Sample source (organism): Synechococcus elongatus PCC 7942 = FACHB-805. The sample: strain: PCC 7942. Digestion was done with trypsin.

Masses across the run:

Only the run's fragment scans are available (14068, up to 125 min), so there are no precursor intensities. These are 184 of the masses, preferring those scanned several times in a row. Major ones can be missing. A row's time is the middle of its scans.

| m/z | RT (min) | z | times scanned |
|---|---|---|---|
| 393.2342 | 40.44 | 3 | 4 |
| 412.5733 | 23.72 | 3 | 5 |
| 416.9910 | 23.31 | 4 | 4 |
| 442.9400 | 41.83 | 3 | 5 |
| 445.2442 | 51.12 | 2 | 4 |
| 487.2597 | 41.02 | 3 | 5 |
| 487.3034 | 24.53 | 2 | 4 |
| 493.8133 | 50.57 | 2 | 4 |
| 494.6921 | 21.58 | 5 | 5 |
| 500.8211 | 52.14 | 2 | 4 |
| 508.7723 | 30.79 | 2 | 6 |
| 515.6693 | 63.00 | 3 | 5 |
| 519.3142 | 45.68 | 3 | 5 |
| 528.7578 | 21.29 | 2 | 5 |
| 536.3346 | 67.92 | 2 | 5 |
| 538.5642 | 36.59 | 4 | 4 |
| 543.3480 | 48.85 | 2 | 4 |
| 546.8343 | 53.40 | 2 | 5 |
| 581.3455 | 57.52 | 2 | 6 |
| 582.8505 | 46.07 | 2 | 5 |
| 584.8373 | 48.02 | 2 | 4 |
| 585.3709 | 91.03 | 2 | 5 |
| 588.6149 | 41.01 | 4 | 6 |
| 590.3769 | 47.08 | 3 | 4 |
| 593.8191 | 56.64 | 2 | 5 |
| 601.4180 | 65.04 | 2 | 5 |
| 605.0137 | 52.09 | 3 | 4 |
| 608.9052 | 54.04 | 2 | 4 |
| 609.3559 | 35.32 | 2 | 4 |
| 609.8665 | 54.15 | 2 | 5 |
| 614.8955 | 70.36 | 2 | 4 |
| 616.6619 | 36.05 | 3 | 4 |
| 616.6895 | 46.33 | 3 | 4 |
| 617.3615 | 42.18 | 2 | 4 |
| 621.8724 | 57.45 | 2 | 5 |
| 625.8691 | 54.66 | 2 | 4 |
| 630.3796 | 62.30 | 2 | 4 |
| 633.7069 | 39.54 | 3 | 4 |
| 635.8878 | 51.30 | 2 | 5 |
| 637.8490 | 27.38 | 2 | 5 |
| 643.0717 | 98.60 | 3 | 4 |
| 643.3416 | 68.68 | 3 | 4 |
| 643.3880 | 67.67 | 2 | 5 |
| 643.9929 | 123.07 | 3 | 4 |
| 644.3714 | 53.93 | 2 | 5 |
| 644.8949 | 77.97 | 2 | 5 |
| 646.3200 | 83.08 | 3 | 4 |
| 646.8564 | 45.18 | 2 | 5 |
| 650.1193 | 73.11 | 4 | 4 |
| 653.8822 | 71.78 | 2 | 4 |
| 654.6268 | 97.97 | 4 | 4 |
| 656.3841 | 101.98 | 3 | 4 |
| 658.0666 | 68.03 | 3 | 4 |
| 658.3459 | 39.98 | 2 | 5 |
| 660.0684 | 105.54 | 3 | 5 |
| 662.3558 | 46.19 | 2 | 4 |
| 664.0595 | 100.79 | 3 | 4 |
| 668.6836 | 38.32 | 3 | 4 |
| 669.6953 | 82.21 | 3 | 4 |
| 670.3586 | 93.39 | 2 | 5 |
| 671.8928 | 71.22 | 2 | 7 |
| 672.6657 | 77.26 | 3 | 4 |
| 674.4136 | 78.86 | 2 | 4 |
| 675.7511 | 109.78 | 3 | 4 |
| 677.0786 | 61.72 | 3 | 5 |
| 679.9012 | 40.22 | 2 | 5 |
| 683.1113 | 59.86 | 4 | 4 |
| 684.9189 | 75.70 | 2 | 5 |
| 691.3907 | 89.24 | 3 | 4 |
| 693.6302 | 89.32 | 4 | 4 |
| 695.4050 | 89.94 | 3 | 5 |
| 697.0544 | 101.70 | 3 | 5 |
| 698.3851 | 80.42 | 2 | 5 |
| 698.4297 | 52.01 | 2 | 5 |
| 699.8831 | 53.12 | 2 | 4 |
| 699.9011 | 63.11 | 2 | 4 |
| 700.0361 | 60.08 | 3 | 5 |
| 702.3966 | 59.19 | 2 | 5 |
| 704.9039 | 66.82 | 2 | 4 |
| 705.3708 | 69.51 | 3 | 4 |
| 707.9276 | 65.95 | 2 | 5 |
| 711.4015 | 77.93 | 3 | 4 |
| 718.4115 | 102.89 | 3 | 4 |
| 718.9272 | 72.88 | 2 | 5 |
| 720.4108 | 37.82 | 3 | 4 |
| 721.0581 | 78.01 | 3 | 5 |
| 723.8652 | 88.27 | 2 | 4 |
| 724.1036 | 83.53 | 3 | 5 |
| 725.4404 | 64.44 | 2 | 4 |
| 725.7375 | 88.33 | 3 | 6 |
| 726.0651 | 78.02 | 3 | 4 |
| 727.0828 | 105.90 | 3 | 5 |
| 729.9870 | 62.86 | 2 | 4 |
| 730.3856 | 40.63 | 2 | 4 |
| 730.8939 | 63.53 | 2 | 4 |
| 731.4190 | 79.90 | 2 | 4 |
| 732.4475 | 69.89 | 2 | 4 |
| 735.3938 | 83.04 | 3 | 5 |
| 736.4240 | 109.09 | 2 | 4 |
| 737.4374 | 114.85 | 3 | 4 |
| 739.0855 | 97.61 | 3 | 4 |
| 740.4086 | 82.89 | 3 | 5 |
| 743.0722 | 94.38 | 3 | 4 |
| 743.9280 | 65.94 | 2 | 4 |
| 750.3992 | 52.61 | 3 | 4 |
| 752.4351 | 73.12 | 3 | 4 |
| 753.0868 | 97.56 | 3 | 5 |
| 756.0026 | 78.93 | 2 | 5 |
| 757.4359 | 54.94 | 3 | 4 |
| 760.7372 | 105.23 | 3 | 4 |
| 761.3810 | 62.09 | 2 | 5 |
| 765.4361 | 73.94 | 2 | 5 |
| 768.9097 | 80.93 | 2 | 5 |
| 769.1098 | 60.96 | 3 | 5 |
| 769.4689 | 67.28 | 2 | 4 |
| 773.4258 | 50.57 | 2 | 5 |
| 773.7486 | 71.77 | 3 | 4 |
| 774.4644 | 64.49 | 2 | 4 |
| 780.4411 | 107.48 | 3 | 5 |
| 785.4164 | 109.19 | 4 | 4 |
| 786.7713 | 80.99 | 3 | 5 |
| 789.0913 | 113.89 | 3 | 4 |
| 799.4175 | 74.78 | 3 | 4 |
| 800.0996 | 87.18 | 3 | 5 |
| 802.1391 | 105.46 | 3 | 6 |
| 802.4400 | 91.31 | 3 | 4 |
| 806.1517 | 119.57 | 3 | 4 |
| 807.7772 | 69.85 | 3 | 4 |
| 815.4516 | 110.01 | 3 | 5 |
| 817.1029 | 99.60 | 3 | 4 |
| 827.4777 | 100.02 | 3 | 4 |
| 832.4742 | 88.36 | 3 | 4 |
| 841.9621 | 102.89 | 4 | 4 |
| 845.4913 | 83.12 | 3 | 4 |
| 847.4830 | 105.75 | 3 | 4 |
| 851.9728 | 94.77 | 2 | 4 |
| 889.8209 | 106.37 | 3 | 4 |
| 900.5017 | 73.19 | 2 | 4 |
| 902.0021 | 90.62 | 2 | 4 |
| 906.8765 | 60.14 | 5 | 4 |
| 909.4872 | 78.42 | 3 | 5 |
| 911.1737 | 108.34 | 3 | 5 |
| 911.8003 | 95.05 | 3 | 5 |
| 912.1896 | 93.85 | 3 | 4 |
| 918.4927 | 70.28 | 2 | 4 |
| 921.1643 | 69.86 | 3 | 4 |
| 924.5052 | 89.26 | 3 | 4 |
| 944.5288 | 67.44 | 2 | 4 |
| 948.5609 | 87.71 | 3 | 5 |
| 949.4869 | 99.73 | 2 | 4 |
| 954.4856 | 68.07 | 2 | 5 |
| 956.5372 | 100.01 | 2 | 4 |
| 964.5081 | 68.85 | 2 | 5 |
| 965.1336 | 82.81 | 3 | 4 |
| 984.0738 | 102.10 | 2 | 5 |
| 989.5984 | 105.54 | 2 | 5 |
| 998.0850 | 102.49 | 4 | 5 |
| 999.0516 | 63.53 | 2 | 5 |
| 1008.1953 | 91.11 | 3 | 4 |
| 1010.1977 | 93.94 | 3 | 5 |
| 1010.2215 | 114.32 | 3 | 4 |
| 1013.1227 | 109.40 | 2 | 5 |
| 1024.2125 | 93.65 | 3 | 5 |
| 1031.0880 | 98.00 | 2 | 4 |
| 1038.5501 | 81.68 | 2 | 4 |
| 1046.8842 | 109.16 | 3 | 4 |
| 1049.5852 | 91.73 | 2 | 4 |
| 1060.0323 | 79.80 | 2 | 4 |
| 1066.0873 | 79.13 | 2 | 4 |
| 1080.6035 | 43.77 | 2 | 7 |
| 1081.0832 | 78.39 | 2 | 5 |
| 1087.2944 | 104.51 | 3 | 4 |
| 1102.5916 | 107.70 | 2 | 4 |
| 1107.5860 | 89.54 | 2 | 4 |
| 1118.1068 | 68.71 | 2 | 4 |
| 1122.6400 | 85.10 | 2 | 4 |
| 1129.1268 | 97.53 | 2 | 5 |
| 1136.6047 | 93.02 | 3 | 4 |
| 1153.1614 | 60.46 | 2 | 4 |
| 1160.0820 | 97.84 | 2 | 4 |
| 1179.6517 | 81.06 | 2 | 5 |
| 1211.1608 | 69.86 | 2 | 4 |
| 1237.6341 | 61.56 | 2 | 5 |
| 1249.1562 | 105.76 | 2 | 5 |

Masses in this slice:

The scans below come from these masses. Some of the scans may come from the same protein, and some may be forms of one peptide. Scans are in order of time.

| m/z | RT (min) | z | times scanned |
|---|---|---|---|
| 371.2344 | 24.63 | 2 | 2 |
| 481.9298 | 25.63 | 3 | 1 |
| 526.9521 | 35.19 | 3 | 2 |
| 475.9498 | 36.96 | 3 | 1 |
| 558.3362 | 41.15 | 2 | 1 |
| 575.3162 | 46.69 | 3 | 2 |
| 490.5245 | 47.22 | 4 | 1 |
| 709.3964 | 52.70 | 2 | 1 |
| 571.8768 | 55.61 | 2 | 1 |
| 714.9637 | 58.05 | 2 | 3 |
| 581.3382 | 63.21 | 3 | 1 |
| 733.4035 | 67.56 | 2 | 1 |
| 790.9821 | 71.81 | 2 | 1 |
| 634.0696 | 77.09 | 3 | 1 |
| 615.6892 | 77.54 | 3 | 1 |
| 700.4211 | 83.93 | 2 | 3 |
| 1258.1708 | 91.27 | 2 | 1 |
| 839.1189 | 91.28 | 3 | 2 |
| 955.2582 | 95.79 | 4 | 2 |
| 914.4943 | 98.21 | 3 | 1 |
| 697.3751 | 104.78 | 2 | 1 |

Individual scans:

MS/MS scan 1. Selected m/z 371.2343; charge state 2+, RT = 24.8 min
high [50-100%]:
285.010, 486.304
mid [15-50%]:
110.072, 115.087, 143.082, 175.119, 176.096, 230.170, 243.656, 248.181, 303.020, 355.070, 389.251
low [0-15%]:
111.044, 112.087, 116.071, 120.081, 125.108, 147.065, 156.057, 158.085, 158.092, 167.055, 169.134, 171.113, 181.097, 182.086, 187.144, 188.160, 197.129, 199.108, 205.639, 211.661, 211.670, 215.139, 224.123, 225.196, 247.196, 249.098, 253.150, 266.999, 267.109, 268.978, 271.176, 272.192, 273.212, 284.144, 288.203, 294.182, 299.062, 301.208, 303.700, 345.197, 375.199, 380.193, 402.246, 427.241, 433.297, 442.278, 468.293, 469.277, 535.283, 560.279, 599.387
Annotated peaks: none
First choice: none found

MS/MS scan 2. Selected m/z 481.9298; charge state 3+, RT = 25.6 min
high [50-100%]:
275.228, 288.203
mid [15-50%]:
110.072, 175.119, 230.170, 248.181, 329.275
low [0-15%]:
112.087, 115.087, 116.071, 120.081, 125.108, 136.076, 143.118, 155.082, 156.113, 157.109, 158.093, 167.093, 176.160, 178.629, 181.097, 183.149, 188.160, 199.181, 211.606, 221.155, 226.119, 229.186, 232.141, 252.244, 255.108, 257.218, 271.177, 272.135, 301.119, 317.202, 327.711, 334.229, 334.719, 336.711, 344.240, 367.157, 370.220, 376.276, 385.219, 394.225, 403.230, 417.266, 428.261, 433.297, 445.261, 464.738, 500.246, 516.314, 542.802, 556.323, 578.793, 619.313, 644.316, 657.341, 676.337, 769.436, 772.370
Annotated peaks:
| m/z | ion |
|---|---|
| 175.119 | y(1) +R |
| 288.203 | y(2) +L |
| 403.230 | y(3) +D |
| 516.314 | y(4) +L |
| 336.711 | y(5) 2+ +R |
| 394.225 | y(6) 2+ +D |
| 317.202 | b(1) +(+229.16)-S |
| 445.261 | b(2) +Q |
| 657.341 | b(4) +PD |
| 772.370 | b(5) +D |
| 464.738 | b(6) 2+ +R |
| 578.793 | b(8) 2+ +LD |
| 157.109 | y(1)-H2O |
| 158.093 | y(1)-NH3 |
| 271.177 | y(2)-NH3 |
| 385.219 | y(3)-H2O |
| 769.436 | y(6)-H2O |
| 417.266 | a(2) |
| 500.246 | DDRL internal |
| 112.087 | imm(R-NH3) |
| 230.170 | intact tag |
First choice: (+229.16)-SQPDDRLDLR
Conf.: 0.99
From: UPF0033 domain-containing protein (Synpcc7942_2075, Q31LG4)

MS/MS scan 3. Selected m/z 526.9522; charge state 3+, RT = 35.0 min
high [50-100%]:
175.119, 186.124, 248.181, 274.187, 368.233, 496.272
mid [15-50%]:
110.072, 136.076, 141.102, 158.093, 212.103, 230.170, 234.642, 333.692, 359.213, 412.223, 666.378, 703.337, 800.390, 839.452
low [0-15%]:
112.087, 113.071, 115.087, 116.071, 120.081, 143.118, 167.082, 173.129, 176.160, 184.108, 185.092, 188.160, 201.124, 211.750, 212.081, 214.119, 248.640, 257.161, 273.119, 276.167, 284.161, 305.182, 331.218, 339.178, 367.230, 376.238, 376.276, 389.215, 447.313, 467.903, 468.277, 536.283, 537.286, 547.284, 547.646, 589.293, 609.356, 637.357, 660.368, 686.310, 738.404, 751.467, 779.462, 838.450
Annotated peaks:
| m/z | ion |
|---|---|
| 175.119 | y(1) +R |
| 274.187 | y(2) +V |
| 389.215 | y(3) +D |
| 589.293 | y(5) +AE |
| 703.337 | y(6) +N |
| 800.390 | y(7) +P |
| 359.213 | b(1) +(+229.16)-E |
| 496.272 | b(2) +H |
| 248.640 | b(2) 2+ |
| 609.356 | b(3) +L |
| 305.182 | b(3) 2+ |
| 666.378 | b(4) +G |
| 333.692 | b(4) 2+ |
| 779.462 | b(5) +L |
| 158.093 | y(1)-NH3 |
| 257.161 | y(2)-NH3 |
| 686.310 | y(6)-NH3 |
| 331.218 | a(1) |
| 468.277 | a(2) |
| 751.467 | a(5) |
| 184.108 | PN-CO internal |
| 212.103 | PN internal |
| 110.072 | imm(H) |
| 112.087 | imm(R-NH3) |
| 230.170 | intact tag |
First choice: (+229.16)-EHLGLPNAEDVR
Conf.: 0.99
From: Phosphomethylpyrimidine synthase (thiC, Q31P93)

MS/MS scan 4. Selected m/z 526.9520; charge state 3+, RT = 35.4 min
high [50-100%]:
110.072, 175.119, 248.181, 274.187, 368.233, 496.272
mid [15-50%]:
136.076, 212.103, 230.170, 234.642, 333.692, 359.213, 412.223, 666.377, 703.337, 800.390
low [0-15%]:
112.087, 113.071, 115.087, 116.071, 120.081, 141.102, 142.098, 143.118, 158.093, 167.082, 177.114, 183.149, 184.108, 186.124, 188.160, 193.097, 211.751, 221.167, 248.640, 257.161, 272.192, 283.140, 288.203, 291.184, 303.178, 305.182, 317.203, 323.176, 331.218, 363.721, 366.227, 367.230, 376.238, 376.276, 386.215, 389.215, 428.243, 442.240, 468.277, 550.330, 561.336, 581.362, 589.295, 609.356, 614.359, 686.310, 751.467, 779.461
The same precursor as scan 3 and at about the same time. The peaks in common include scan 3's b(4) 2+, b(5), y(1), y(2), y(3), y(5), y(6) and y(7).
Annotated peaks:
| m/z | ion |
|---|---|
| 175.119 | y(1) +R |
| 274.187 | y(2) +V |
| 389.215 | y(3) +D |
| 589.295 | y(5) +AE |
| 703.337 | y(6) +N |
| 800.390 | y(7) +P |
| 359.213 | b(1) +(+229.16)-E |
| 496.272 | b(2) +H |
| 248.640 | b(2) 2+ |
| 609.356 | b(3) +L |
| 305.182 | b(3) 2+ |
| 666.377 | b(4) +G |
| 333.692 | b(4) 2+ |
| 779.461 | b(5) +L |
| 158.093 | y(1)-NH3 |
| 257.161 | y(2)-NH3 |
| 686.310 | y(6)-NH3 |
| 331.218 | a(1) |
| 468.277 | a(2) |
| 581.362 | a(3) |
| 751.467 | a(5) |
| 184.108 | PN-CO internal |
| 212.103 | PN internal |
| 283.140 | PNA internal |
| 110.072 | imm(H) |
| 112.087 | imm(R-NH3) |
| 230.170 | intact tag |
First choice: (+229.16)-EHLGLPNAEDVR
Conf.: 0.99
From: Phosphomethylpyrimidine synthase (thiC, Q31P93)

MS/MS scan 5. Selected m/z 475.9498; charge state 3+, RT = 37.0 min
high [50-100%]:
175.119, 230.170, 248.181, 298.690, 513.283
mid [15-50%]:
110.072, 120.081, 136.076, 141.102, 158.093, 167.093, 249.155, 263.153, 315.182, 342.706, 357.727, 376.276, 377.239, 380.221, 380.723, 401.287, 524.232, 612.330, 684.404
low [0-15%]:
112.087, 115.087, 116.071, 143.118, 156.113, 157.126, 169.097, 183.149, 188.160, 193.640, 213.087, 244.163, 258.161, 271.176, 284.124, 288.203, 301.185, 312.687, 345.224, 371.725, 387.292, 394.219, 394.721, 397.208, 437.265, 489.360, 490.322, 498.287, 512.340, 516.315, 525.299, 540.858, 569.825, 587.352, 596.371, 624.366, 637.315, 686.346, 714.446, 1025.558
Annotated peaks:
| m/z | ion |
|---|---|
| 175.119 | y(1) +R |
| 288.203 | y(2) +I |
| 401.287 | y(3) +L |
| 516.315 | y(4) +D |
| 587.352 | y(5) +A |
| 684.404 | y(6) +P |
| 342.706 | y(6) 2+ |
| 193.640 | b(1) 2+ +(+229.16)-R |
| 258.161 | b(2) 2+ +E |
| 315.182 | b(3) 2+ +N |
| 371.725 | b(4) 2+ +L |
| 1025.558 | b(7) +PAD |
| 513.283 | b(7) 2+ |
| 569.825 | b(8) 2+ +L |
| 158.093 | y(1)-NH3 |
| 271.176 | y(2)-NH3 |
| 498.287 | b(2)-NH3 |
| 249.155 | b(2)-H2O 2+ |
| 612.330 | b(3)-NH3 |
| 284.124 | PAD internal |
| 397.208 | LPAD internal |
| 112.087 | imm(R-NH3) |
| 230.170 | intact tag |
First choice: (+229.16)-RENLPADLIR
Conf.: 0.99
From: Phosphomethylpyrimidine synthase (thiC, Q31P93)

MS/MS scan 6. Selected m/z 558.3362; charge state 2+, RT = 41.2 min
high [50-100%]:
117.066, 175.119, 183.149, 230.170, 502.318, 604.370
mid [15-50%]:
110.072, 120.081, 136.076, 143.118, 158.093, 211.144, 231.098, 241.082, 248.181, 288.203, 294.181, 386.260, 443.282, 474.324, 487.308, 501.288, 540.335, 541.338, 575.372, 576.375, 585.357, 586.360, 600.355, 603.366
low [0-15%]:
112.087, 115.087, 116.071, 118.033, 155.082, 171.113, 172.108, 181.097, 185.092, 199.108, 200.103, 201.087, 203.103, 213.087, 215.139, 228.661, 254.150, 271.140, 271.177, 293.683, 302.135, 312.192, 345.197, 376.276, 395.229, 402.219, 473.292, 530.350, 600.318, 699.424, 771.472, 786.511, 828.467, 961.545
Annotated peaks:
| m/z | ion |
|---|---|
| 175.119 | y(1) +R |
| 288.203 | y(2) +I |
| 771.472 | y(7) |
| 345.197 | b(1) +(+229.16)-D |
| 402.219 | b(2) +G |
| 501.288 | b(3) +V |
| 600.355 | b(4) +V |
| 699.424 | b(5) +V |
| 828.467 | b(6) +E |
| 158.093 | y(1)-NH3 |
| 271.177 | y(2)-NH3 |
| 473.292 | a(3) |
| 112.087 | imm(R-NH3) |
| 230.170 | intact tag |
First choice: (+229.16)-DGVVVEIR
Conf.: 0.99
From: YlqD protein (Synpcc7942_0919, Q31PS0)

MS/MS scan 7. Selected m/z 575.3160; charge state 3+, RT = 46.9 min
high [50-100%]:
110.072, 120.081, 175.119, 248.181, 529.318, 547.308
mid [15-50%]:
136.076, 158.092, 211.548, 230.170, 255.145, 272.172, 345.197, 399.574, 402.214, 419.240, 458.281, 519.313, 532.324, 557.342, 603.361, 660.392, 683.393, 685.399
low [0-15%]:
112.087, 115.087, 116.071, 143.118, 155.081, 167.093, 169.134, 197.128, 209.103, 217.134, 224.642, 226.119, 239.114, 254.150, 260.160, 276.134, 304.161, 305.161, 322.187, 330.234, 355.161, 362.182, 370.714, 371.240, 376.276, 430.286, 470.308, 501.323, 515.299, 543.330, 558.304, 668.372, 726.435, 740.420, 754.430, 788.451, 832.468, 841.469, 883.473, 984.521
Annotated peaks:
| m/z | ion |
|---|---|
| 175.119 | y(1) +R |
| 322.187 | y(2) +F |
| 419.240 | y(3) +P |
| 532.324 | y(4) +L |
| 603.361 | y(5) +A |
| 740.420 | y(6) +H |
| 370.714 | y(6) 2+ |
| 841.469 | y(7) +T |
| 345.197 | b(1) +(+229.16)-D |
| 458.281 | b(2) +L |
| 529.318 | b(3) +A |
| 683.393 | b(5) +PG |
| 754.430 | b(6) +A |
| 883.473 | b(7) +E |
| 984.521 | b(8) +T |
| 158.092 | y(1)-NH3 |
| 305.161 | y(2)-NH3 |
| 402.214 | y(3)-NH3 |
| 515.299 | y(4)-NH3 |
| 430.286 | a(2) |
| 501.323 | a(3) |
| 726.435 | a(6) |
| 155.081 | PG internal |
| 209.103 | HA internal |
| 226.119 | APG internal |
| 239.114 | TH internal |
| 355.161 | PGAE internal |
| 110.072 | imm(H) |
| 112.087 | imm(R-NH3) |
| 120.081 | imm(F) |
| 230.170 | intact tag |
First choice: (+229.16)-DLAPGAETHALPFR
Conf.: 0.99
From: DhnA (SEB0018, Q935X8)

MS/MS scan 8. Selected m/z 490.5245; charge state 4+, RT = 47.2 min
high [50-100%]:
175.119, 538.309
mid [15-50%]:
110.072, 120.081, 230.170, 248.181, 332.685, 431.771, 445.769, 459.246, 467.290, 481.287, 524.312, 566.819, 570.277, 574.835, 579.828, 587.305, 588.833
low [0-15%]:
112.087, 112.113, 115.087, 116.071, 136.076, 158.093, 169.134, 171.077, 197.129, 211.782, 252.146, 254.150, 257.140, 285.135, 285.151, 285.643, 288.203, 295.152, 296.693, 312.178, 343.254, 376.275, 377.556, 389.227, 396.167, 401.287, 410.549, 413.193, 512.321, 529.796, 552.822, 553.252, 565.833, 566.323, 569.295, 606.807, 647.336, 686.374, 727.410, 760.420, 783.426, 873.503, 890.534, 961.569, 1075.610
Annotated peaks:
| m/z | ion |
|---|---|
| 175.119 | y(1) +R |
| 312.178 | y(2) +H |
| 459.246 | y(3) +F |
| 587.305 | y(4) +Q |
| 686.374 | y(5) +V |
| 783.426 | y(6) +P |
| 332.685 | b(3) 2+ +(+229.16)-YRD |
| 389.227 | b(4) 2+ +L |
| 890.534 | b(5) +L |
| 445.769 | b(5) 2+ |
| 961.569 | b(6) +A |
| 481.287 | b(6) 2+ |
| 1075.610 | b(7) +N |
| 538.309 | b(7) 2+ |
| 588.833 | b(8) 2+ +T |
| 158.093 | y(1)-NH3 |
| 295.152 | y(2)-NH3 |
| 569.295 | y(4)-H2O |
| 570.277 | y(4)-NH3 |
| 285.643 | y(4)-NH3 2+ |
| 647.336 | b(3)-NH3 |
| 760.420 | b(4)-NH3 |
| 873.503 | b(5)-NH3 |
| 529.796 | b(7)-NH3 2+ |
| 579.828 | b(8)-H2O 2+ |
| 169.134 | PV-CO internal |
| 197.129 | PV internal |
| 257.140 | FH-CO internal |
| 285.135 | FH internal |
| 413.193 | QFH internal |
| 110.072 | imm(H) |
| 112.087 | imm(R-NH3) |
| 120.081 | imm(F) |
| 136.076 | imm(Y) |
| 230.170 | intact tag |
First choice: (+229.16)-YRDLLANTPVQFHR
Conf.: 0.99
From: DhnA (SEB0018, Q935X8)

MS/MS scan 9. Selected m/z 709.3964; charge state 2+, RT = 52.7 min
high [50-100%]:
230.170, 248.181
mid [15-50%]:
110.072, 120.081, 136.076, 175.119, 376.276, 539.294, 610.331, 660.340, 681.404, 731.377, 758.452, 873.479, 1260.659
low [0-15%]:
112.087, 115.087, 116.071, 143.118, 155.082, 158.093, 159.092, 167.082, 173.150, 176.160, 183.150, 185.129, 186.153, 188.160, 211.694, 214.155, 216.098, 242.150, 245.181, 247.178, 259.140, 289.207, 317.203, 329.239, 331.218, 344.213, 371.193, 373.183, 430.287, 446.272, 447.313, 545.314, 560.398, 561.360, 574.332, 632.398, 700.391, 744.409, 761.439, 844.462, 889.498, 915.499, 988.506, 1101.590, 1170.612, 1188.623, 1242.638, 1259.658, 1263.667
Annotated peaks:
| m/z | ion |
|---|---|
| 175.119 | y(1) +R |
| 574.332 | y(5) |
| 344.213 | y(6) 2+ +I |
| 758.452 | y(7) +A |
| 873.479 | y(8) +D |
| 988.506 | y(9) +D |
| 1101.590 | y(10) +L |
| 317.203 | b(1) +(+229.16)-S |
| 430.287 | b(2) +L |
| 545.314 | b(3) +D |
| 660.340 | b(4) +D |
| 731.377 | b(5) +A |
| 844.462 | b(6) +I |
| 915.499 | b(7) +A |
| 158.093 | y(1)-NH3 |
| 259.140 | y(2)-NH3 |
| 373.183 | y(3)-NH3 |
| 289.207 | a(1) |
| 700.391 | prec-H2O 2+ |
| 371.193 | DAIA internal |
| 112.087 | imm(R-NH3) |
| 230.170 | intact tag |
First choice: (+229.16)-SLDDAIALNTR
Conf.: 0.99
From: DhnA (SEB0018, Q935X8)

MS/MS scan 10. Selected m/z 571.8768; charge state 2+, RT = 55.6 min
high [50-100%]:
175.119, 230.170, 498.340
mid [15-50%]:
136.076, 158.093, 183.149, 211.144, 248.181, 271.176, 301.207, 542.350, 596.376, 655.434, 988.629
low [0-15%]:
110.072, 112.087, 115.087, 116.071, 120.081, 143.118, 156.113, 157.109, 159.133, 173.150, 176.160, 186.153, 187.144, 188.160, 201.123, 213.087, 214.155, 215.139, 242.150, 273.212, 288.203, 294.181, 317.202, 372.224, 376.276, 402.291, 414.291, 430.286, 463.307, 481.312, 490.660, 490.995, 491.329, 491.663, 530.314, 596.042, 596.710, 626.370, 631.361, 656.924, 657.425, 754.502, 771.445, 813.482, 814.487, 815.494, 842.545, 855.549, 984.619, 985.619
Annotated peaks:
| m/z | ion |
|---|---|
| 175.119 | y(1) +R |
| 288.203 | y(2) +L |
| 842.545 | y(7) |
| 301.207 | b(1) +(+229.16)-A |
| 414.291 | b(2) +L |
| 542.350 | b(3) +Q |
| 655.434 | b(4) +I |
| 754.502 | b(5) +V |
| 855.549 | b(6) +T |
| 157.109 | y(1)-H2O |
| 158.093 | y(1)-NH3 |
| 271.176 | y(2)-NH3 |
| 372.224 | y(3)-NH3 |
| 273.212 | a(1) |
| 112.087 | imm(R-NH3) |
| 230.170 | intact tag |
First choice: (+229.16)-ALQIVTLR
Conf.: 0.99
From: Uncharacterized protein SEN0022 (SEN0022, Q8GJL8)

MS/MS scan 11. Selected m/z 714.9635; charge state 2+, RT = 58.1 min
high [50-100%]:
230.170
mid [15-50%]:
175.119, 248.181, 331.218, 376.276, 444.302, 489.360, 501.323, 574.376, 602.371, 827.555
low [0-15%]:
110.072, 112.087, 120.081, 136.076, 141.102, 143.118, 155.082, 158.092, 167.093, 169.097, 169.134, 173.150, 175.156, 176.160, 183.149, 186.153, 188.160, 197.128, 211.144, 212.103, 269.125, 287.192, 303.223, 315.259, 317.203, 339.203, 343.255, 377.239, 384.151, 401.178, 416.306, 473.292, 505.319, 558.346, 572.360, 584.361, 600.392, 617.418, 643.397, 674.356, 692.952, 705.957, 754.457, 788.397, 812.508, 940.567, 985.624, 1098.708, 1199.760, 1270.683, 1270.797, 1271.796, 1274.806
Annotated peaks:
| m/z | ion |
|---|---|
| 376.276 | y(1) +K(+229.16) |
| 489.360 | y(2) +L |
| 617.418 | y(3) +Q |
| 827.555 | y(5) +PL |
| 985.624 | y(7) +GT |
| 1098.708 | y(8) +L |
| 331.218 | b(1) +(+229.16)-T |
| 444.302 | b(2) +L |
| 501.323 | b(3) +G |
| 602.371 | b(4) +T |
| 812.508 | b(6) +PL |
| 940.567 | b(7) +Q |
| 600.392 | y(3)-NH3 |
| 584.361 | b(4)-H2O |
| 303.223 | a(1) |
| 416.306 | a(2) |
| 574.376 | a(4) |
| 705.957 | prec-H2O 2+ |
| 339.203 | PLQ internal |
| 230.170 | intact tag |
First choice: (+229.16)-TLGTPLQLK(+229.16)
Conf.: 0.99
From: YlqD protein (Synpcc7942_0919, Q31PS0)

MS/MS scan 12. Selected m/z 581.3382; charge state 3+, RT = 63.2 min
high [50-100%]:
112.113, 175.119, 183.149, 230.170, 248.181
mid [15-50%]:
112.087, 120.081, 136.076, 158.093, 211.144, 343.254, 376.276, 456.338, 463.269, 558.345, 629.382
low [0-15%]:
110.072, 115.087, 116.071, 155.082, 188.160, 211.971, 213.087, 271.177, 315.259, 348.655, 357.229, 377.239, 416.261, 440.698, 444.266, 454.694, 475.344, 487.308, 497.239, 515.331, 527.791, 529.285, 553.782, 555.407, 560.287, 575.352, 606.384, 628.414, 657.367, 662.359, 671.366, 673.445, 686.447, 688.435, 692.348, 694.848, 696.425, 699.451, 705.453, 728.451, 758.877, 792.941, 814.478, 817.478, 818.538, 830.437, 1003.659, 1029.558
Annotated peaks:
| m/z | ion |
|---|---|
| 175.119 | y(1) +R |
| 416.261 | y(3) +LQ |
| 515.331 | y(4) +V |
| 628.414 | y(5) +I |
| 699.451 | y(6) +A |
| 814.478 | y(7) +D |
| 487.308 | b(3) +(+229.16)-TGV |
| 558.345 | b(4) +A |
| 629.382 | b(5) +A |
| 728.451 | b(6) +V |
| 158.093 | y(1)-NH3 |
| 112.087 | imm(R-NH3) |
| 230.170 | intact tag |
First choice: (+229.16)-TGVAAVEADAIVLQR
Conf.: 0.99
From: DhnA (SEB0018, Q935X8)

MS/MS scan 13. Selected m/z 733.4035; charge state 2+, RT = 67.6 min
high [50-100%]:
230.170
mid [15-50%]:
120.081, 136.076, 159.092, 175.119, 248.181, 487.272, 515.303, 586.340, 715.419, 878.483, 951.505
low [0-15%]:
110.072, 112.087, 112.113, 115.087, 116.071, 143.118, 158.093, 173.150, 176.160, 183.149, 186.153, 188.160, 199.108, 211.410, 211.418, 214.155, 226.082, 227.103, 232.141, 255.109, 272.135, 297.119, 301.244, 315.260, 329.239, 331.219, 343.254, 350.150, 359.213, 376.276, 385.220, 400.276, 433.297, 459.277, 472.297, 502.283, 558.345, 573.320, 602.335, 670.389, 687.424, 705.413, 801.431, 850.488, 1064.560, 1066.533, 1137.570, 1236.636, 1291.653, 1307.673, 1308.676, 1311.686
Annotated peaks:
| m/z | ion |
|---|---|
| 175.119 | y(1) +R |
| 951.505 | y(7) |
| 1066.533 | y(8) +D |
| 1137.570 | y(9) +A |
| 329.239 | b(1) +(+229.16)-V |
| 400.276 | b(2) +A |
| 515.303 | b(3) +D |
| 602.335 | b(4) +S |
| 715.419 | b(5) +I |
| 878.483 | b(6) +Y |
| 1064.560 | b(7) +W |
| 158.093 | y(1)-NH3 |
| 272.135 | y(2)-NH3 |
| 385.220 | y(3)-NH3 |
| 301.244 | a(1) |
| 687.424 | a(5) |
| 850.488 | a(6) |
| 112.087 | imm(R-NH3) |
| 136.076 | imm(Y) |
| 159.092 | imm(W) |
| 230.170 | intact tag |
First choice: (+229.16)-VADSIYWLNR
Conf.: 0.99
From: DUF403 domain-containing protein (Synpcc7942_1033, Q31PF6)

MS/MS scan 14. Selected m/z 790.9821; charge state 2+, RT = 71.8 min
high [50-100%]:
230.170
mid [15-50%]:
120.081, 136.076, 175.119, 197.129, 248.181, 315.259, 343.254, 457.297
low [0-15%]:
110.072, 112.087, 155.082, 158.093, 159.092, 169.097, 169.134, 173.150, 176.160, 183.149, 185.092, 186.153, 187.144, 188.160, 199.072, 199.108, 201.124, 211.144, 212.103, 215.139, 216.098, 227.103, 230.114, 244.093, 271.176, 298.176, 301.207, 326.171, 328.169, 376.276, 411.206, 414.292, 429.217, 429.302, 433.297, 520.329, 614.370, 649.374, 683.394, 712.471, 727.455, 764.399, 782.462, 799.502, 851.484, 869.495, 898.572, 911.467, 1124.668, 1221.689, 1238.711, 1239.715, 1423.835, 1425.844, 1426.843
Annotated peaks:
| m/z | ion |
|---|---|
| 175.119 | y(1) +R |
| 712.471 | y(6) |
| 799.502 | y(7) +S |
| 898.572 | y(8) +V |
| 1124.668 | y(10) +PE |
| 1238.711 | y(11) +N |
| 343.254 | b(1) +(+229.16)-I |
| 457.297 | b(2) +N |
| 683.394 | b(4) +PE |
| 782.462 | b(5) +V |
| 869.495 | b(6) +S |
| 158.093 | y(1)-NH3 |
| 271.176 | y(2)-NH3 |
| 1221.689 | y(11)-NH3 |
| 851.484 | b(6)-H2O |
| 315.259 | a(1) |
| 429.302 | a(2) |
| 298.176 | SPL internal |
| 326.171 | PEV internal |
| 112.087 | imm(R-NH3) |
| 230.170 | intact tag |
| 1239.715 | y(11) 13C |
First choice: (+229.16)-INPEVSPLLTIR
Conf.: 0.99
From: Uncharacterized protein SEN0022 (SEN0022, Q8GJL8)

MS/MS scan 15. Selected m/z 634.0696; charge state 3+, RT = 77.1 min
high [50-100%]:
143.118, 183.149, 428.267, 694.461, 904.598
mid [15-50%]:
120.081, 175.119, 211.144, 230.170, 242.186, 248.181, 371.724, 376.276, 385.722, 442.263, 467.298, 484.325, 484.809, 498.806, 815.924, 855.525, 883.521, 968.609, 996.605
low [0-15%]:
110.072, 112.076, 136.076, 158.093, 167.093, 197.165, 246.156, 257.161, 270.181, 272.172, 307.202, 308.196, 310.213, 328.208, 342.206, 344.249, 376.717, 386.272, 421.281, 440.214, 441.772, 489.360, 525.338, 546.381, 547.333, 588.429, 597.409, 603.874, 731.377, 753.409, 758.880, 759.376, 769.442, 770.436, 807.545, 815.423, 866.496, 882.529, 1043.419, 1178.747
Annotated peaks:
| m/z | ion |
|---|---|
| 175.119 | y(1) +R |
| 484.325 | y(4) +PLV |
| 597.409 | y(5) +L |
| 694.461 | y(6) +P |
| 807.545 | y(7) +L |
| 904.598 | y(8) +P |
| 386.272 | b(1) +(+229.16)-R |
| 342.206 | b(4) 2+ +PAE |
| 770.436 | b(5) +S |
| 385.722 | b(5) 2+ |
| 883.521 | b(6) +L |
| 442.263 | b(6) 2+ |
| 996.605 | b(7) +L |
| 498.806 | b(7) 2+ |
| 547.333 | b(8) 2+ +P |
| 603.874 | b(9) 2+ +L |
| 158.093 | y(1)-NH3 |
| 257.161 | y(2)-NH3 |
| 467.298 | y(4)-NH3 |
| 753.409 | b(5)-NH3 |
| 376.717 | b(5)-H2O 2+ |
| 866.496 | b(6)-NH3 |
| 855.525 | a(6) |
| 968.609 | a(7) |
| 183.149 | LP-CO internal |
| 211.144 | LP internal |
| 308.196 | PLP internal |
| 310.213 | PLV internal |
| 421.281 | LPLP internal |
| 230.170 | intact tag |
First choice: (+229.16)-RPAESLLPLPLPLVR
Conf.: 0.99
From: Uncharacterized protein (Synpcc7942_2068, Q31LH1)

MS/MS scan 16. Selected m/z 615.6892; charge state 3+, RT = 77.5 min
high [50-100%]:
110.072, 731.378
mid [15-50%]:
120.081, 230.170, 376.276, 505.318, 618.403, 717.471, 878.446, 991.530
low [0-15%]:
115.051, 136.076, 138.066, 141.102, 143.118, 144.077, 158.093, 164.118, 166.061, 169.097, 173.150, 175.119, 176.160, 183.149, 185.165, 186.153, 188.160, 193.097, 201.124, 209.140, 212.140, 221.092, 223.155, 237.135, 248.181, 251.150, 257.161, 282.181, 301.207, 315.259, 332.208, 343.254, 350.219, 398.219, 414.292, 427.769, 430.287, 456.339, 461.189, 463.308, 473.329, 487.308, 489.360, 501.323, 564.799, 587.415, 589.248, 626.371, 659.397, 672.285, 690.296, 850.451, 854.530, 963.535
Annotated peaks:
| m/z | ion |
|---|---|
| 376.276 | y(1) +K(+229.16) |
| 505.318 | y(2) +E |
| 618.403 | y(3) +I |
| 717.471 | y(4) +V |
| 854.530 | y(5) +H |
| 427.769 | y(5) 2+ |
| 343.254 | b(1) +(+229.16)-L |
| 430.287 | b(2) +S |
| 501.323 | b(3) +A |
| 731.378 | b(5) +DD |
| 878.446 | b(6) +F |
| 991.530 | b(7) +L |
| 564.799 | b(8) 2+ +H |
| 487.308 | y(2)-H2O |
| 315.259 | a(1) |
| 473.329 | a(3) |
| 850.451 | a(6) |
| 963.535 | a(7) |
| 209.140 | HV-CO internal |
| 223.155 | LH-CO internal |
| 237.135 | HV internal |
| 251.150 | LH internal |
| 350.219 | LHV internal |
| 398.219 | FLH internal |
| 110.072 | imm(H) |
| 120.081 | imm(F) |
| 230.170 | intact tag |
First choice: (+229.16)-LSADDFLHVIEK(+229.16)
Conf.: 0.99
From: Phosphomethylpyrimidine synthase (thiC, Q31P93)

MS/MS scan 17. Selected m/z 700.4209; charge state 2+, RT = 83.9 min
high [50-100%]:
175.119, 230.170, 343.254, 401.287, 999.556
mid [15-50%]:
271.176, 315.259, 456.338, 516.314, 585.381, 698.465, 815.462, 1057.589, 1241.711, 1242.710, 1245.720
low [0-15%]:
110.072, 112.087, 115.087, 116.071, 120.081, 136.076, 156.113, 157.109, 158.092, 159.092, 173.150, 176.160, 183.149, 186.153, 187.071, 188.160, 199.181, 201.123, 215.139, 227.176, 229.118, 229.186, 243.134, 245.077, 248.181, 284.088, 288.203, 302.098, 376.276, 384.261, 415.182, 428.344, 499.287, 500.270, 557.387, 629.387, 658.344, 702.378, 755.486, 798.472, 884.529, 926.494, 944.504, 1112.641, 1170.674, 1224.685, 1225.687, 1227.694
Annotated peaks:
| m/z | ion |
|---|---|
| 175.119 | y(1) +R |
| 288.203 | y(2) +L |
| 401.287 | y(3) +I |
| 516.314 | y(4) +D |
| 702.378 | y(6) +GE |
| 815.462 | y(7) +L |
| 944.504 | y(8) +E |
| 1057.589 | y(9) +I |
| 343.254 | b(1) +(+229.16)-L |
| 456.338 | b(2) +I |
| 585.381 | b(3) +E |
| 698.465 | b(4) +L |
| 755.486 | b(5) +G |
| 884.529 | b(6) +E |
| 999.556 | b(7) +D |
| 1112.641 | b(8) +I |
| 157.109 | y(1)-H2O |
| 158.092 | y(1)-NH3 |
| 271.176 | y(2)-NH3 |
| 384.261 | y(3)-NH3 |
| 499.287 | y(4)-NH3 |
| 926.494 | y(8)-H2O |
| 315.259 | a(1) |
| 428.344 | a(2) |
| 557.387 | a(3) |
| 187.071 | GE internal |
| 199.181 | IL-CO internal |
| 201.123 | DI-CO internal |
| 215.139 | IE-CO internal |
| 227.176 | IL internal |
| 229.118 | DI internal |
| 243.134 | IE internal |
| 245.077 | ED internal |
| 284.088 | GED-H2O internal |
| 302.098 | GED internal |
| 415.182 | LGED internal |
| 112.087 | imm(R-NH3) |
| 230.170 | intact tag |
First choice: (+229.16)-LIELGEDILR
Conf.: 0.99
From: DhnA (SEB0018, Q935X8)

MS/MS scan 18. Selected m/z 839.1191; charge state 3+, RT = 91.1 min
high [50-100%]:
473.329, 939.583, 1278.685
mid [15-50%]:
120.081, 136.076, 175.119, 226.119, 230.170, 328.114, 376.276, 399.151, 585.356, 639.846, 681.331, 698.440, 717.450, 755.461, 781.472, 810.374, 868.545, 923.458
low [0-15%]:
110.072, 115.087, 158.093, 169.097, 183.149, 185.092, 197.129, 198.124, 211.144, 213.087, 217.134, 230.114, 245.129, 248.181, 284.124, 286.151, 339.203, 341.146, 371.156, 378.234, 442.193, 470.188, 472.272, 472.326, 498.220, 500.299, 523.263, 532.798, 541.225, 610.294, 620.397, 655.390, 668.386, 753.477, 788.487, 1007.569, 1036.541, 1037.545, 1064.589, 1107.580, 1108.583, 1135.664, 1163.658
Annotated peaks:
| m/z | ion |
|---|---|
| 175.119 | y(1) +R |
| 523.263 | y(4) +GYQ |
| 610.294 | y(5) +S |
| 681.331 | y(6) +A |
| 810.374 | y(7) +E |
| 923.458 | y(8) +L |
| 1036.541 | y(9) +L |
| 1107.580 | y(10) +A |
| 472.272 | b(2) +(+229.16)-NQ |
| 585.356 | b(3) +L |
| 698.440 | b(4) +L |
| 755.461 | b(5) +G |
| 868.545 | b(6) +L |
| 939.583 | b(7) +A |
| 158.093 | y(1)-NH3 |
| 286.151 | y(2)-NH3 |
| 284.124 | APD internal |
| 328.114 | PDD internal |
| 339.203 | GLAP internal |
| 399.151 | APDD internal |
| 470.188 | PDDAA internal |
| 541.225 | PDDAAA internal |
| 136.076 | imm(Y) |
| 230.170 | intact tag |
| 1037.545 | y(9) 13C |
| 1108.583 | y(10) 13C |
First choice: (+229.16)-NQLLGLAPDDAAALLEASGYQR
Conf.: 0.99
From: Uncharacterized protein SEN0022 (SEN0022, Q8GJL8)

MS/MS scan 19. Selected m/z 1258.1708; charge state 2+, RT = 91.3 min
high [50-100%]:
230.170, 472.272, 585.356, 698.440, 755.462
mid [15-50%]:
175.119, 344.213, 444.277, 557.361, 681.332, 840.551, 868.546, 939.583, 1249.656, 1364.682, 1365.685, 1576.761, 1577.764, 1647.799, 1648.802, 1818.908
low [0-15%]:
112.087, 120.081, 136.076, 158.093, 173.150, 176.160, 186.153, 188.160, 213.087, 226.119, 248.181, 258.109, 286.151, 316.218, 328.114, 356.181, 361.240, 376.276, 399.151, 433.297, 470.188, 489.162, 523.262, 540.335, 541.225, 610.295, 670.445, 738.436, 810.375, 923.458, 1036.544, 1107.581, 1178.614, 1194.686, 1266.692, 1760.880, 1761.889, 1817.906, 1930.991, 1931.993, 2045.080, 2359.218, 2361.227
Same neutral mass as scan 18, in a different charge state and at about the same time. Shared peaks include scan 18's y(1), y(4), y(5), y(6), y(7), y(8), y(9) and y(10).
Annotated peaks:
| m/z | ion |
|---|---|
| 175.119 | y(1) +R |
| 523.262 | y(4) +GYQ |
| 610.295 | y(5) +S |
| 681.332 | y(6) +A |
| 810.375 | y(7) +E |
| 923.458 | y(8) +L |
| 1036.544 | y(9) +L |
| 1107.581 | y(10) +A |
| 1178.614 | y(11) +A |
| 1249.656 | y(12) +A |
| 1364.682 | y(13) +D |
| 1576.761 | y(15) +PD |
| 1647.799 | y(16) +A |
| 1760.880 | y(17) +L |
| 1817.906 | y(18) +G |
| 1930.991 | y(19) +L |
| 344.213 | b(1) +(+229.16)-N |
| 472.272 | b(2) +Q |
| 585.356 | b(3) +L |
| 698.440 | b(4) +L |
| 755.462 | b(5) +G |
| 868.546 | b(6) +L |
| 939.583 | b(7) +A |
| 1266.692 | b(10) +PDD |
| 158.093 | y(1)-NH3 |
| 286.151 | y(2)-NH3 |
| 738.436 | b(5)-NH3 |
| 316.218 | a(1) |
| 444.277 | a(2) |
| 557.361 | a(3) |
| 670.445 | a(4) |
| 840.551 | a(6) |
| 213.087 | PD internal |
| 258.109 | DAA internal |
| 328.114 | PDD internal |
| 399.151 | APDD internal |
| 470.188 | PDDAA internal |
| 541.225 | PDDAAA internal |
| 112.087 | imm(R-NH3) |
| 136.076 | imm(Y) |
| 230.170 | intact tag |
| 1365.685 | y(13) 13C |
| 1577.764 | y(15) 13C |
| 1648.802 | y(16) 13C |
| 1761.889 | y(17) 13C |
| 1818.908 | y(18) 13C |
First choice: (+229.16)-NQLLGLAPDDAAALLEASGYQR
Conf.: 0.99
From: Uncharacterized protein SEN0022 (SEN0022, Q8GJL8)

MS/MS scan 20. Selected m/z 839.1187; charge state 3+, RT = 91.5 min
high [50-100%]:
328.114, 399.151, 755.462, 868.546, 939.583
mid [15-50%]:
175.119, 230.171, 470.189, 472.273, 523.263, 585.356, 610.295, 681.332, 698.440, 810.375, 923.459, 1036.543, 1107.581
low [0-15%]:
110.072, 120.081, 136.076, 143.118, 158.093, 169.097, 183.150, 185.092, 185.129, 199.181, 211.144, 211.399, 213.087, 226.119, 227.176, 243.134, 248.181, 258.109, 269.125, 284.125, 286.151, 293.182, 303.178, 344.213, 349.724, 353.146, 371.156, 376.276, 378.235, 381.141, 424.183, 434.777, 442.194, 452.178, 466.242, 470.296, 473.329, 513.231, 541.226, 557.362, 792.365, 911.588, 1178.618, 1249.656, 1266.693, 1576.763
Same precursor as scan 18 and at about the same time. Shared peaks include scan 18's y(1), y(4), y(5), y(6), y(7), y(8), y(9) and y(10).
Annotated peaks:
| m/z | ion |
|---|---|
| 175.119 | y(1) +R |
| 303.178 | y(2) +Q |
| 466.242 | y(3) +Y |
| 523.263 | y(4) +G |
| 610.295 | y(5) +S |
| 681.332 | y(6) +A |
| 810.375 | y(7) +E |
| 923.459 | y(8) +L |
| 1036.543 | y(9) +L |
| 1107.581 | y(10) +A |
| 1178.618 | y(11) +A |
| 1249.656 | y(12) +A |
| 1576.763 | y(15) +PDD |
| 344.213 | b(1) +(+229.16)-N |
| 472.273 | b(2) +Q |
| 585.356 | b(3) +L |
| 698.440 | b(4) +L |
| 755.462 | b(5) +G |
| 868.546 | b(6) +L |
| 939.583 | b(7) +A |
| 1266.693 | b(10) +PDD |
| 158.093 | y(1)-NH3 |
| 286.151 | y(2)-NH3 |
| 792.365 | y(7)-H2O |
| 557.362 | a(3) |
| 911.588 | a(7) |
| 169.097 | AP internal |
| 185.092 | PD-CO internal |
| 185.129 | LA internal |
| 199.181 | LL-CO internal |
| 213.087 | PD internal |
| 227.176 | LL internal |
| 243.134 | LE internal |
| 258.109 | DAA internal |
| 284.125 | APD internal |
| 328.114 | PDD internal |
| 399.151 | APDD internal |
| 470.189 | PDDAA internal |
| 541.226 | PDDAAA internal |
| 136.076 | imm(Y) |
| 230.171 | intact tag |
First choice: (+229.16)-NQLLGLAPDDAAALLEASGYQR
Conf.: 0.99
From: Uncharacterized protein SEN0022 (SEN0022, Q8GJL8)

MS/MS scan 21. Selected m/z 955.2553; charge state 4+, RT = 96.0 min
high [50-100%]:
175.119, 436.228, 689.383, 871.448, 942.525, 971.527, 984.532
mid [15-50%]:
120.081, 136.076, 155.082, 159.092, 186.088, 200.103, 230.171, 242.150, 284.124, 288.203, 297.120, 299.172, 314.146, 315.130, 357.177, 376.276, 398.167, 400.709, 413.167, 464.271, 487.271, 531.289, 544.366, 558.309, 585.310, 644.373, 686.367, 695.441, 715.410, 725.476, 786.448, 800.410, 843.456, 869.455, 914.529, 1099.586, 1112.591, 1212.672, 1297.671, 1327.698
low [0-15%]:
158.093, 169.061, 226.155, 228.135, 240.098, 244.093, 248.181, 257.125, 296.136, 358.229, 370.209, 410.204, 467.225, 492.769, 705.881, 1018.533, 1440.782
Annotated peaks:
| m/z | ion |
|---|---|
| 175.119 | y(1) +R |
| 288.203 | y(2) +I |
| 531.289 | y(4) +NE |
| 644.373 | y(5) +I |
| 715.410 | y(6) +A |
| 786.448 | y(7) +A |
| 971.527 | y(9) +GQ |
| 1099.586 | y(10) +Q |
| 1212.672 | y(11) +L |
| 1327.698 | y(12) +D |
| 1440.782 | y(13) +L |
| 358.229 | b(1) +(+229.16)-Q |
| 487.271 | b(2) +E |
| 558.309 | b(3) +A |
| 686.367 | b(4) +Q |
| 800.410 | b(5) +N |
| 871.448 | b(6) +A |
| 984.532 | b(7) +L |
| 1112.591 | b(8) +Q |
| 1297.671 | b(10) +GQ |
| 158.093 | y(1)-NH3 |
| 843.456 | a(6) |
| 186.088 | NA internal |
| 200.103 | AQ internal |
| 228.135 | QV internal |
| 242.150 | LQ internal |
| 244.093 | NE internal |
| 257.125 | QQ internal |
| 299.172 | NAL internal |
| 314.146 | AQN internal |
| 315.130 | DAQ internal |
| 357.177 | QLD internal |
| 370.209 | QIQ internal |
| 230.171 | intact tag |
First choice: (+229.16)-QEAQNALQGQLGQVDAQIQQLDLQGQAAINEIR
Conf.: 0.99
From: YlqD protein (Synpcc7942_0919, Q31PS0)

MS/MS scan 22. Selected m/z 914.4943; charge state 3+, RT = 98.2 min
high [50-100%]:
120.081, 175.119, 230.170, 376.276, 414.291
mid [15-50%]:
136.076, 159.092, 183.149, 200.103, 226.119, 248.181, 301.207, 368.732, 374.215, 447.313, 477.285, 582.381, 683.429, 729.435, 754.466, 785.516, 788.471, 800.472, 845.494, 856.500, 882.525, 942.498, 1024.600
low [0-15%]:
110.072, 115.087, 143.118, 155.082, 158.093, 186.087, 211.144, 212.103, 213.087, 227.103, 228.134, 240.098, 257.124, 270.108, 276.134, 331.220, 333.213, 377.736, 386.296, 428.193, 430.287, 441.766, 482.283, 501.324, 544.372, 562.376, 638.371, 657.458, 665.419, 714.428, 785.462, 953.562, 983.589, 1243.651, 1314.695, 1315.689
Annotated peaks:
| m/z | ion |
|---|---|
| 175.119 | y(1) +R |
| 374.215 | y(3) +AQ |
| 714.428 | y(6) +NLI |
| 785.462 | y(7) +A |
| 856.500 | y(8) +A |
| 1243.651 | y(11) +NC(+57.02)L |
| 1314.695 | y(12) +A |
| 301.207 | b(1) +(+229.16)-A |
| 414.291 | b(2) +I |
| 582.381 | b(4) +PA |
| 683.429 | b(5) +T |
| 754.466 | b(6) +A |
| 882.525 | b(7) +Q |
| 953.562 | b(8) +A |
| 1024.600 | b(9) +A |
| 158.093 | y(1)-NH3 |
| 665.419 | b(5)-H2O |
| 386.296 | a(2) |
| 257.124 | AAN internal |
| 120.081 | imm(F) |
| 230.170 | intact tag |
| 1315.689 | y(12) 13C |
First choice: (+229.16)-AIPATAQAAFQQANC(+57.02)LAANLIAQR
Conf.: 0.99
From: DhnA (SEB0018, Q935X8)

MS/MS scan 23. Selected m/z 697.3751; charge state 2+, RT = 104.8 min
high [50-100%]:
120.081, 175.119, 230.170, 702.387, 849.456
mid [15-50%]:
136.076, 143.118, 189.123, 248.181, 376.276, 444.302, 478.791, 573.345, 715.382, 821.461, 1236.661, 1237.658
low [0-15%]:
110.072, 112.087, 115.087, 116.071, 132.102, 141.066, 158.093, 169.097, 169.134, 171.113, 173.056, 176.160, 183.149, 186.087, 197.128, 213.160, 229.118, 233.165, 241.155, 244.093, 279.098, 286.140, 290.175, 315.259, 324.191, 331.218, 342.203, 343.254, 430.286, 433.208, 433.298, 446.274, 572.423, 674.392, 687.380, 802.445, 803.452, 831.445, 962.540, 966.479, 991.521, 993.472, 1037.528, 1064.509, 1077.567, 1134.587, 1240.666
Annotated peaks:
| m/z | ion |
|---|---|
| 132.102 | y(1) +I |
| 189.123 | y(2) +G |
| 331.218 | b(1) +(+229.16)-T |
| 444.302 | b(2) +I |
| 573.345 | b(3) +E |
| 702.387 | b(4) +E |
| 849.456 | b(5) +F |
| 962.540 | b(6) +L |
| 1077.567 | b(7) +D |
| 1134.587 | b(8) +G |
| 171.113 | y(2)-H2O |
| 831.445 | b(5)-H2O |
| 674.392 | a(4) |
| 821.461 | a(5) |
| 186.087 | GAG internal |
| 244.093 | DGA internal |
| 286.140 | LDG internal |
| 433.208 | FLDG internal |
| 120.081 | imm(F) |
| 230.170 | intact tag |
First choice: (+229.16)-TIEEFLDGAGI
Conf.: 0.99
From: Serine acetyltransferase (cysE, Q56002)

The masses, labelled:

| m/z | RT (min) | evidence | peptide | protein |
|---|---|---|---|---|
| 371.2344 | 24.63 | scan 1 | unlabelled | - |
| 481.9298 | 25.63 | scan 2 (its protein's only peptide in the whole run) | (+229.16)-SQPDDRLDLR | UPF0033 domain-containing protein (Q31LG4) (rests on one peptide) |
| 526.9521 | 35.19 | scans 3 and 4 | (+229.16)-EHLGLPNAEDVR | thiC |
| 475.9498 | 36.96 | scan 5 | (+229.16)-RENLPADLIR | thiC |
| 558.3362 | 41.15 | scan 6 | (+229.16)-DGVVVEIR | YlqD protein (Q31PS0) |
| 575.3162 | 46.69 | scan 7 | (+229.16)-DLAPGAETHALPFR | DhnA (Q935X8) |
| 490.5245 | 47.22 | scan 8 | (+229.16)-YRDLLANTPVQFHR | DhnA (Q935X8) |
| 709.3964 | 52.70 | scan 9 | (+229.16)-SLDDAIALNTR | DhnA (Q935X8) |
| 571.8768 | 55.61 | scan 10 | (+229.16)-ALQIVTLR | Uncharacterized protein SEN0022 (Q8GJL8) |
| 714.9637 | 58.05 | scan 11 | (+229.16)-TLGTPLQLK(+229.16) | YlqD protein (Q31PS0) |
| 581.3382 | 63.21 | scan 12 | (+229.16)-TGVAAVEADAIVLQR | DhnA (Q935X8) |
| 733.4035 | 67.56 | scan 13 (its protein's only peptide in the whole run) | (+229.16)-VADSIYWLNR | DUF403 domain-containing protein (Q31PF6) (rests on one peptide) |
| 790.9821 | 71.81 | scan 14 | (+229.16)-INPEVSPLLTIR | Uncharacterized protein SEN0022 (Q8GJL8) |
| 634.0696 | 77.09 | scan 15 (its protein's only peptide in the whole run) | (+229.16)-RPAESLLPLPLPLVR | Uncharacterized protein (Q31LH1) (rests on one peptide) |
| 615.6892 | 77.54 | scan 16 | (+229.16)-LSADDFLHVIEK(+229.16) | thiC |
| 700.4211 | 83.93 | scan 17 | (+229.16)-LIELGEDILR | DhnA (Q935X8) |
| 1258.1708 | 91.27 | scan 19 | (+229.16)-NQLLGLAPDDAAALLEASGYQR | Uncharacterized protein SEN0022 (Q8GJL8) |
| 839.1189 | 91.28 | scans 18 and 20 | (+229.16)-NQLLGLAPDDAAALLEASGYQR | Uncharacterized protein SEN0022 (Q8GJL8) |
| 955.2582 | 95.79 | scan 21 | (+229.16)-QEAQNALQGQLGQVDAQIQQLDLQGQAAINEIR | YlqD protein (Q31PS0) |
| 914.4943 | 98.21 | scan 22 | (+229.16)-AIPATAQAAFQQANC(+57.02)LAANLIAQR | DhnA (Q935X8) |
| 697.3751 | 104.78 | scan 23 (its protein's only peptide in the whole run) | (+229.16)-TIEEFLDGAGI | cysE (rests on one peptide) |

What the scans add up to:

- Scans 3, 4, 5 and 16: 3 peptides of Phosphomethylpyrimidine synthase (thiC, Q31P93). These scans cover residues 36-45, 152-163 and 342-353 of its 456 residues.
- Scans 6, 11 and 21: 3 peptides of YlqD protein (Synpcc7942_0919, Q31PS0). These scans cover residues 2-10, 25-57 and 138-145 of its 148 residues.
- Scans 7, 8, 9, 12, 17 and 22: 6 peptides of DhnA (SEB0018, Q935X8). These scans cover residues 69-82, 119-143, 185-194, 219-233 and 301-324 of its 398 residues.
- Scans 10, 14, 18, 19 and 20: 3 peptides of Uncharacterized protein SEN0022 (SEN0022, Q8GJL8). These scans cover residues 142-171 and 188-199 of its 209 residues.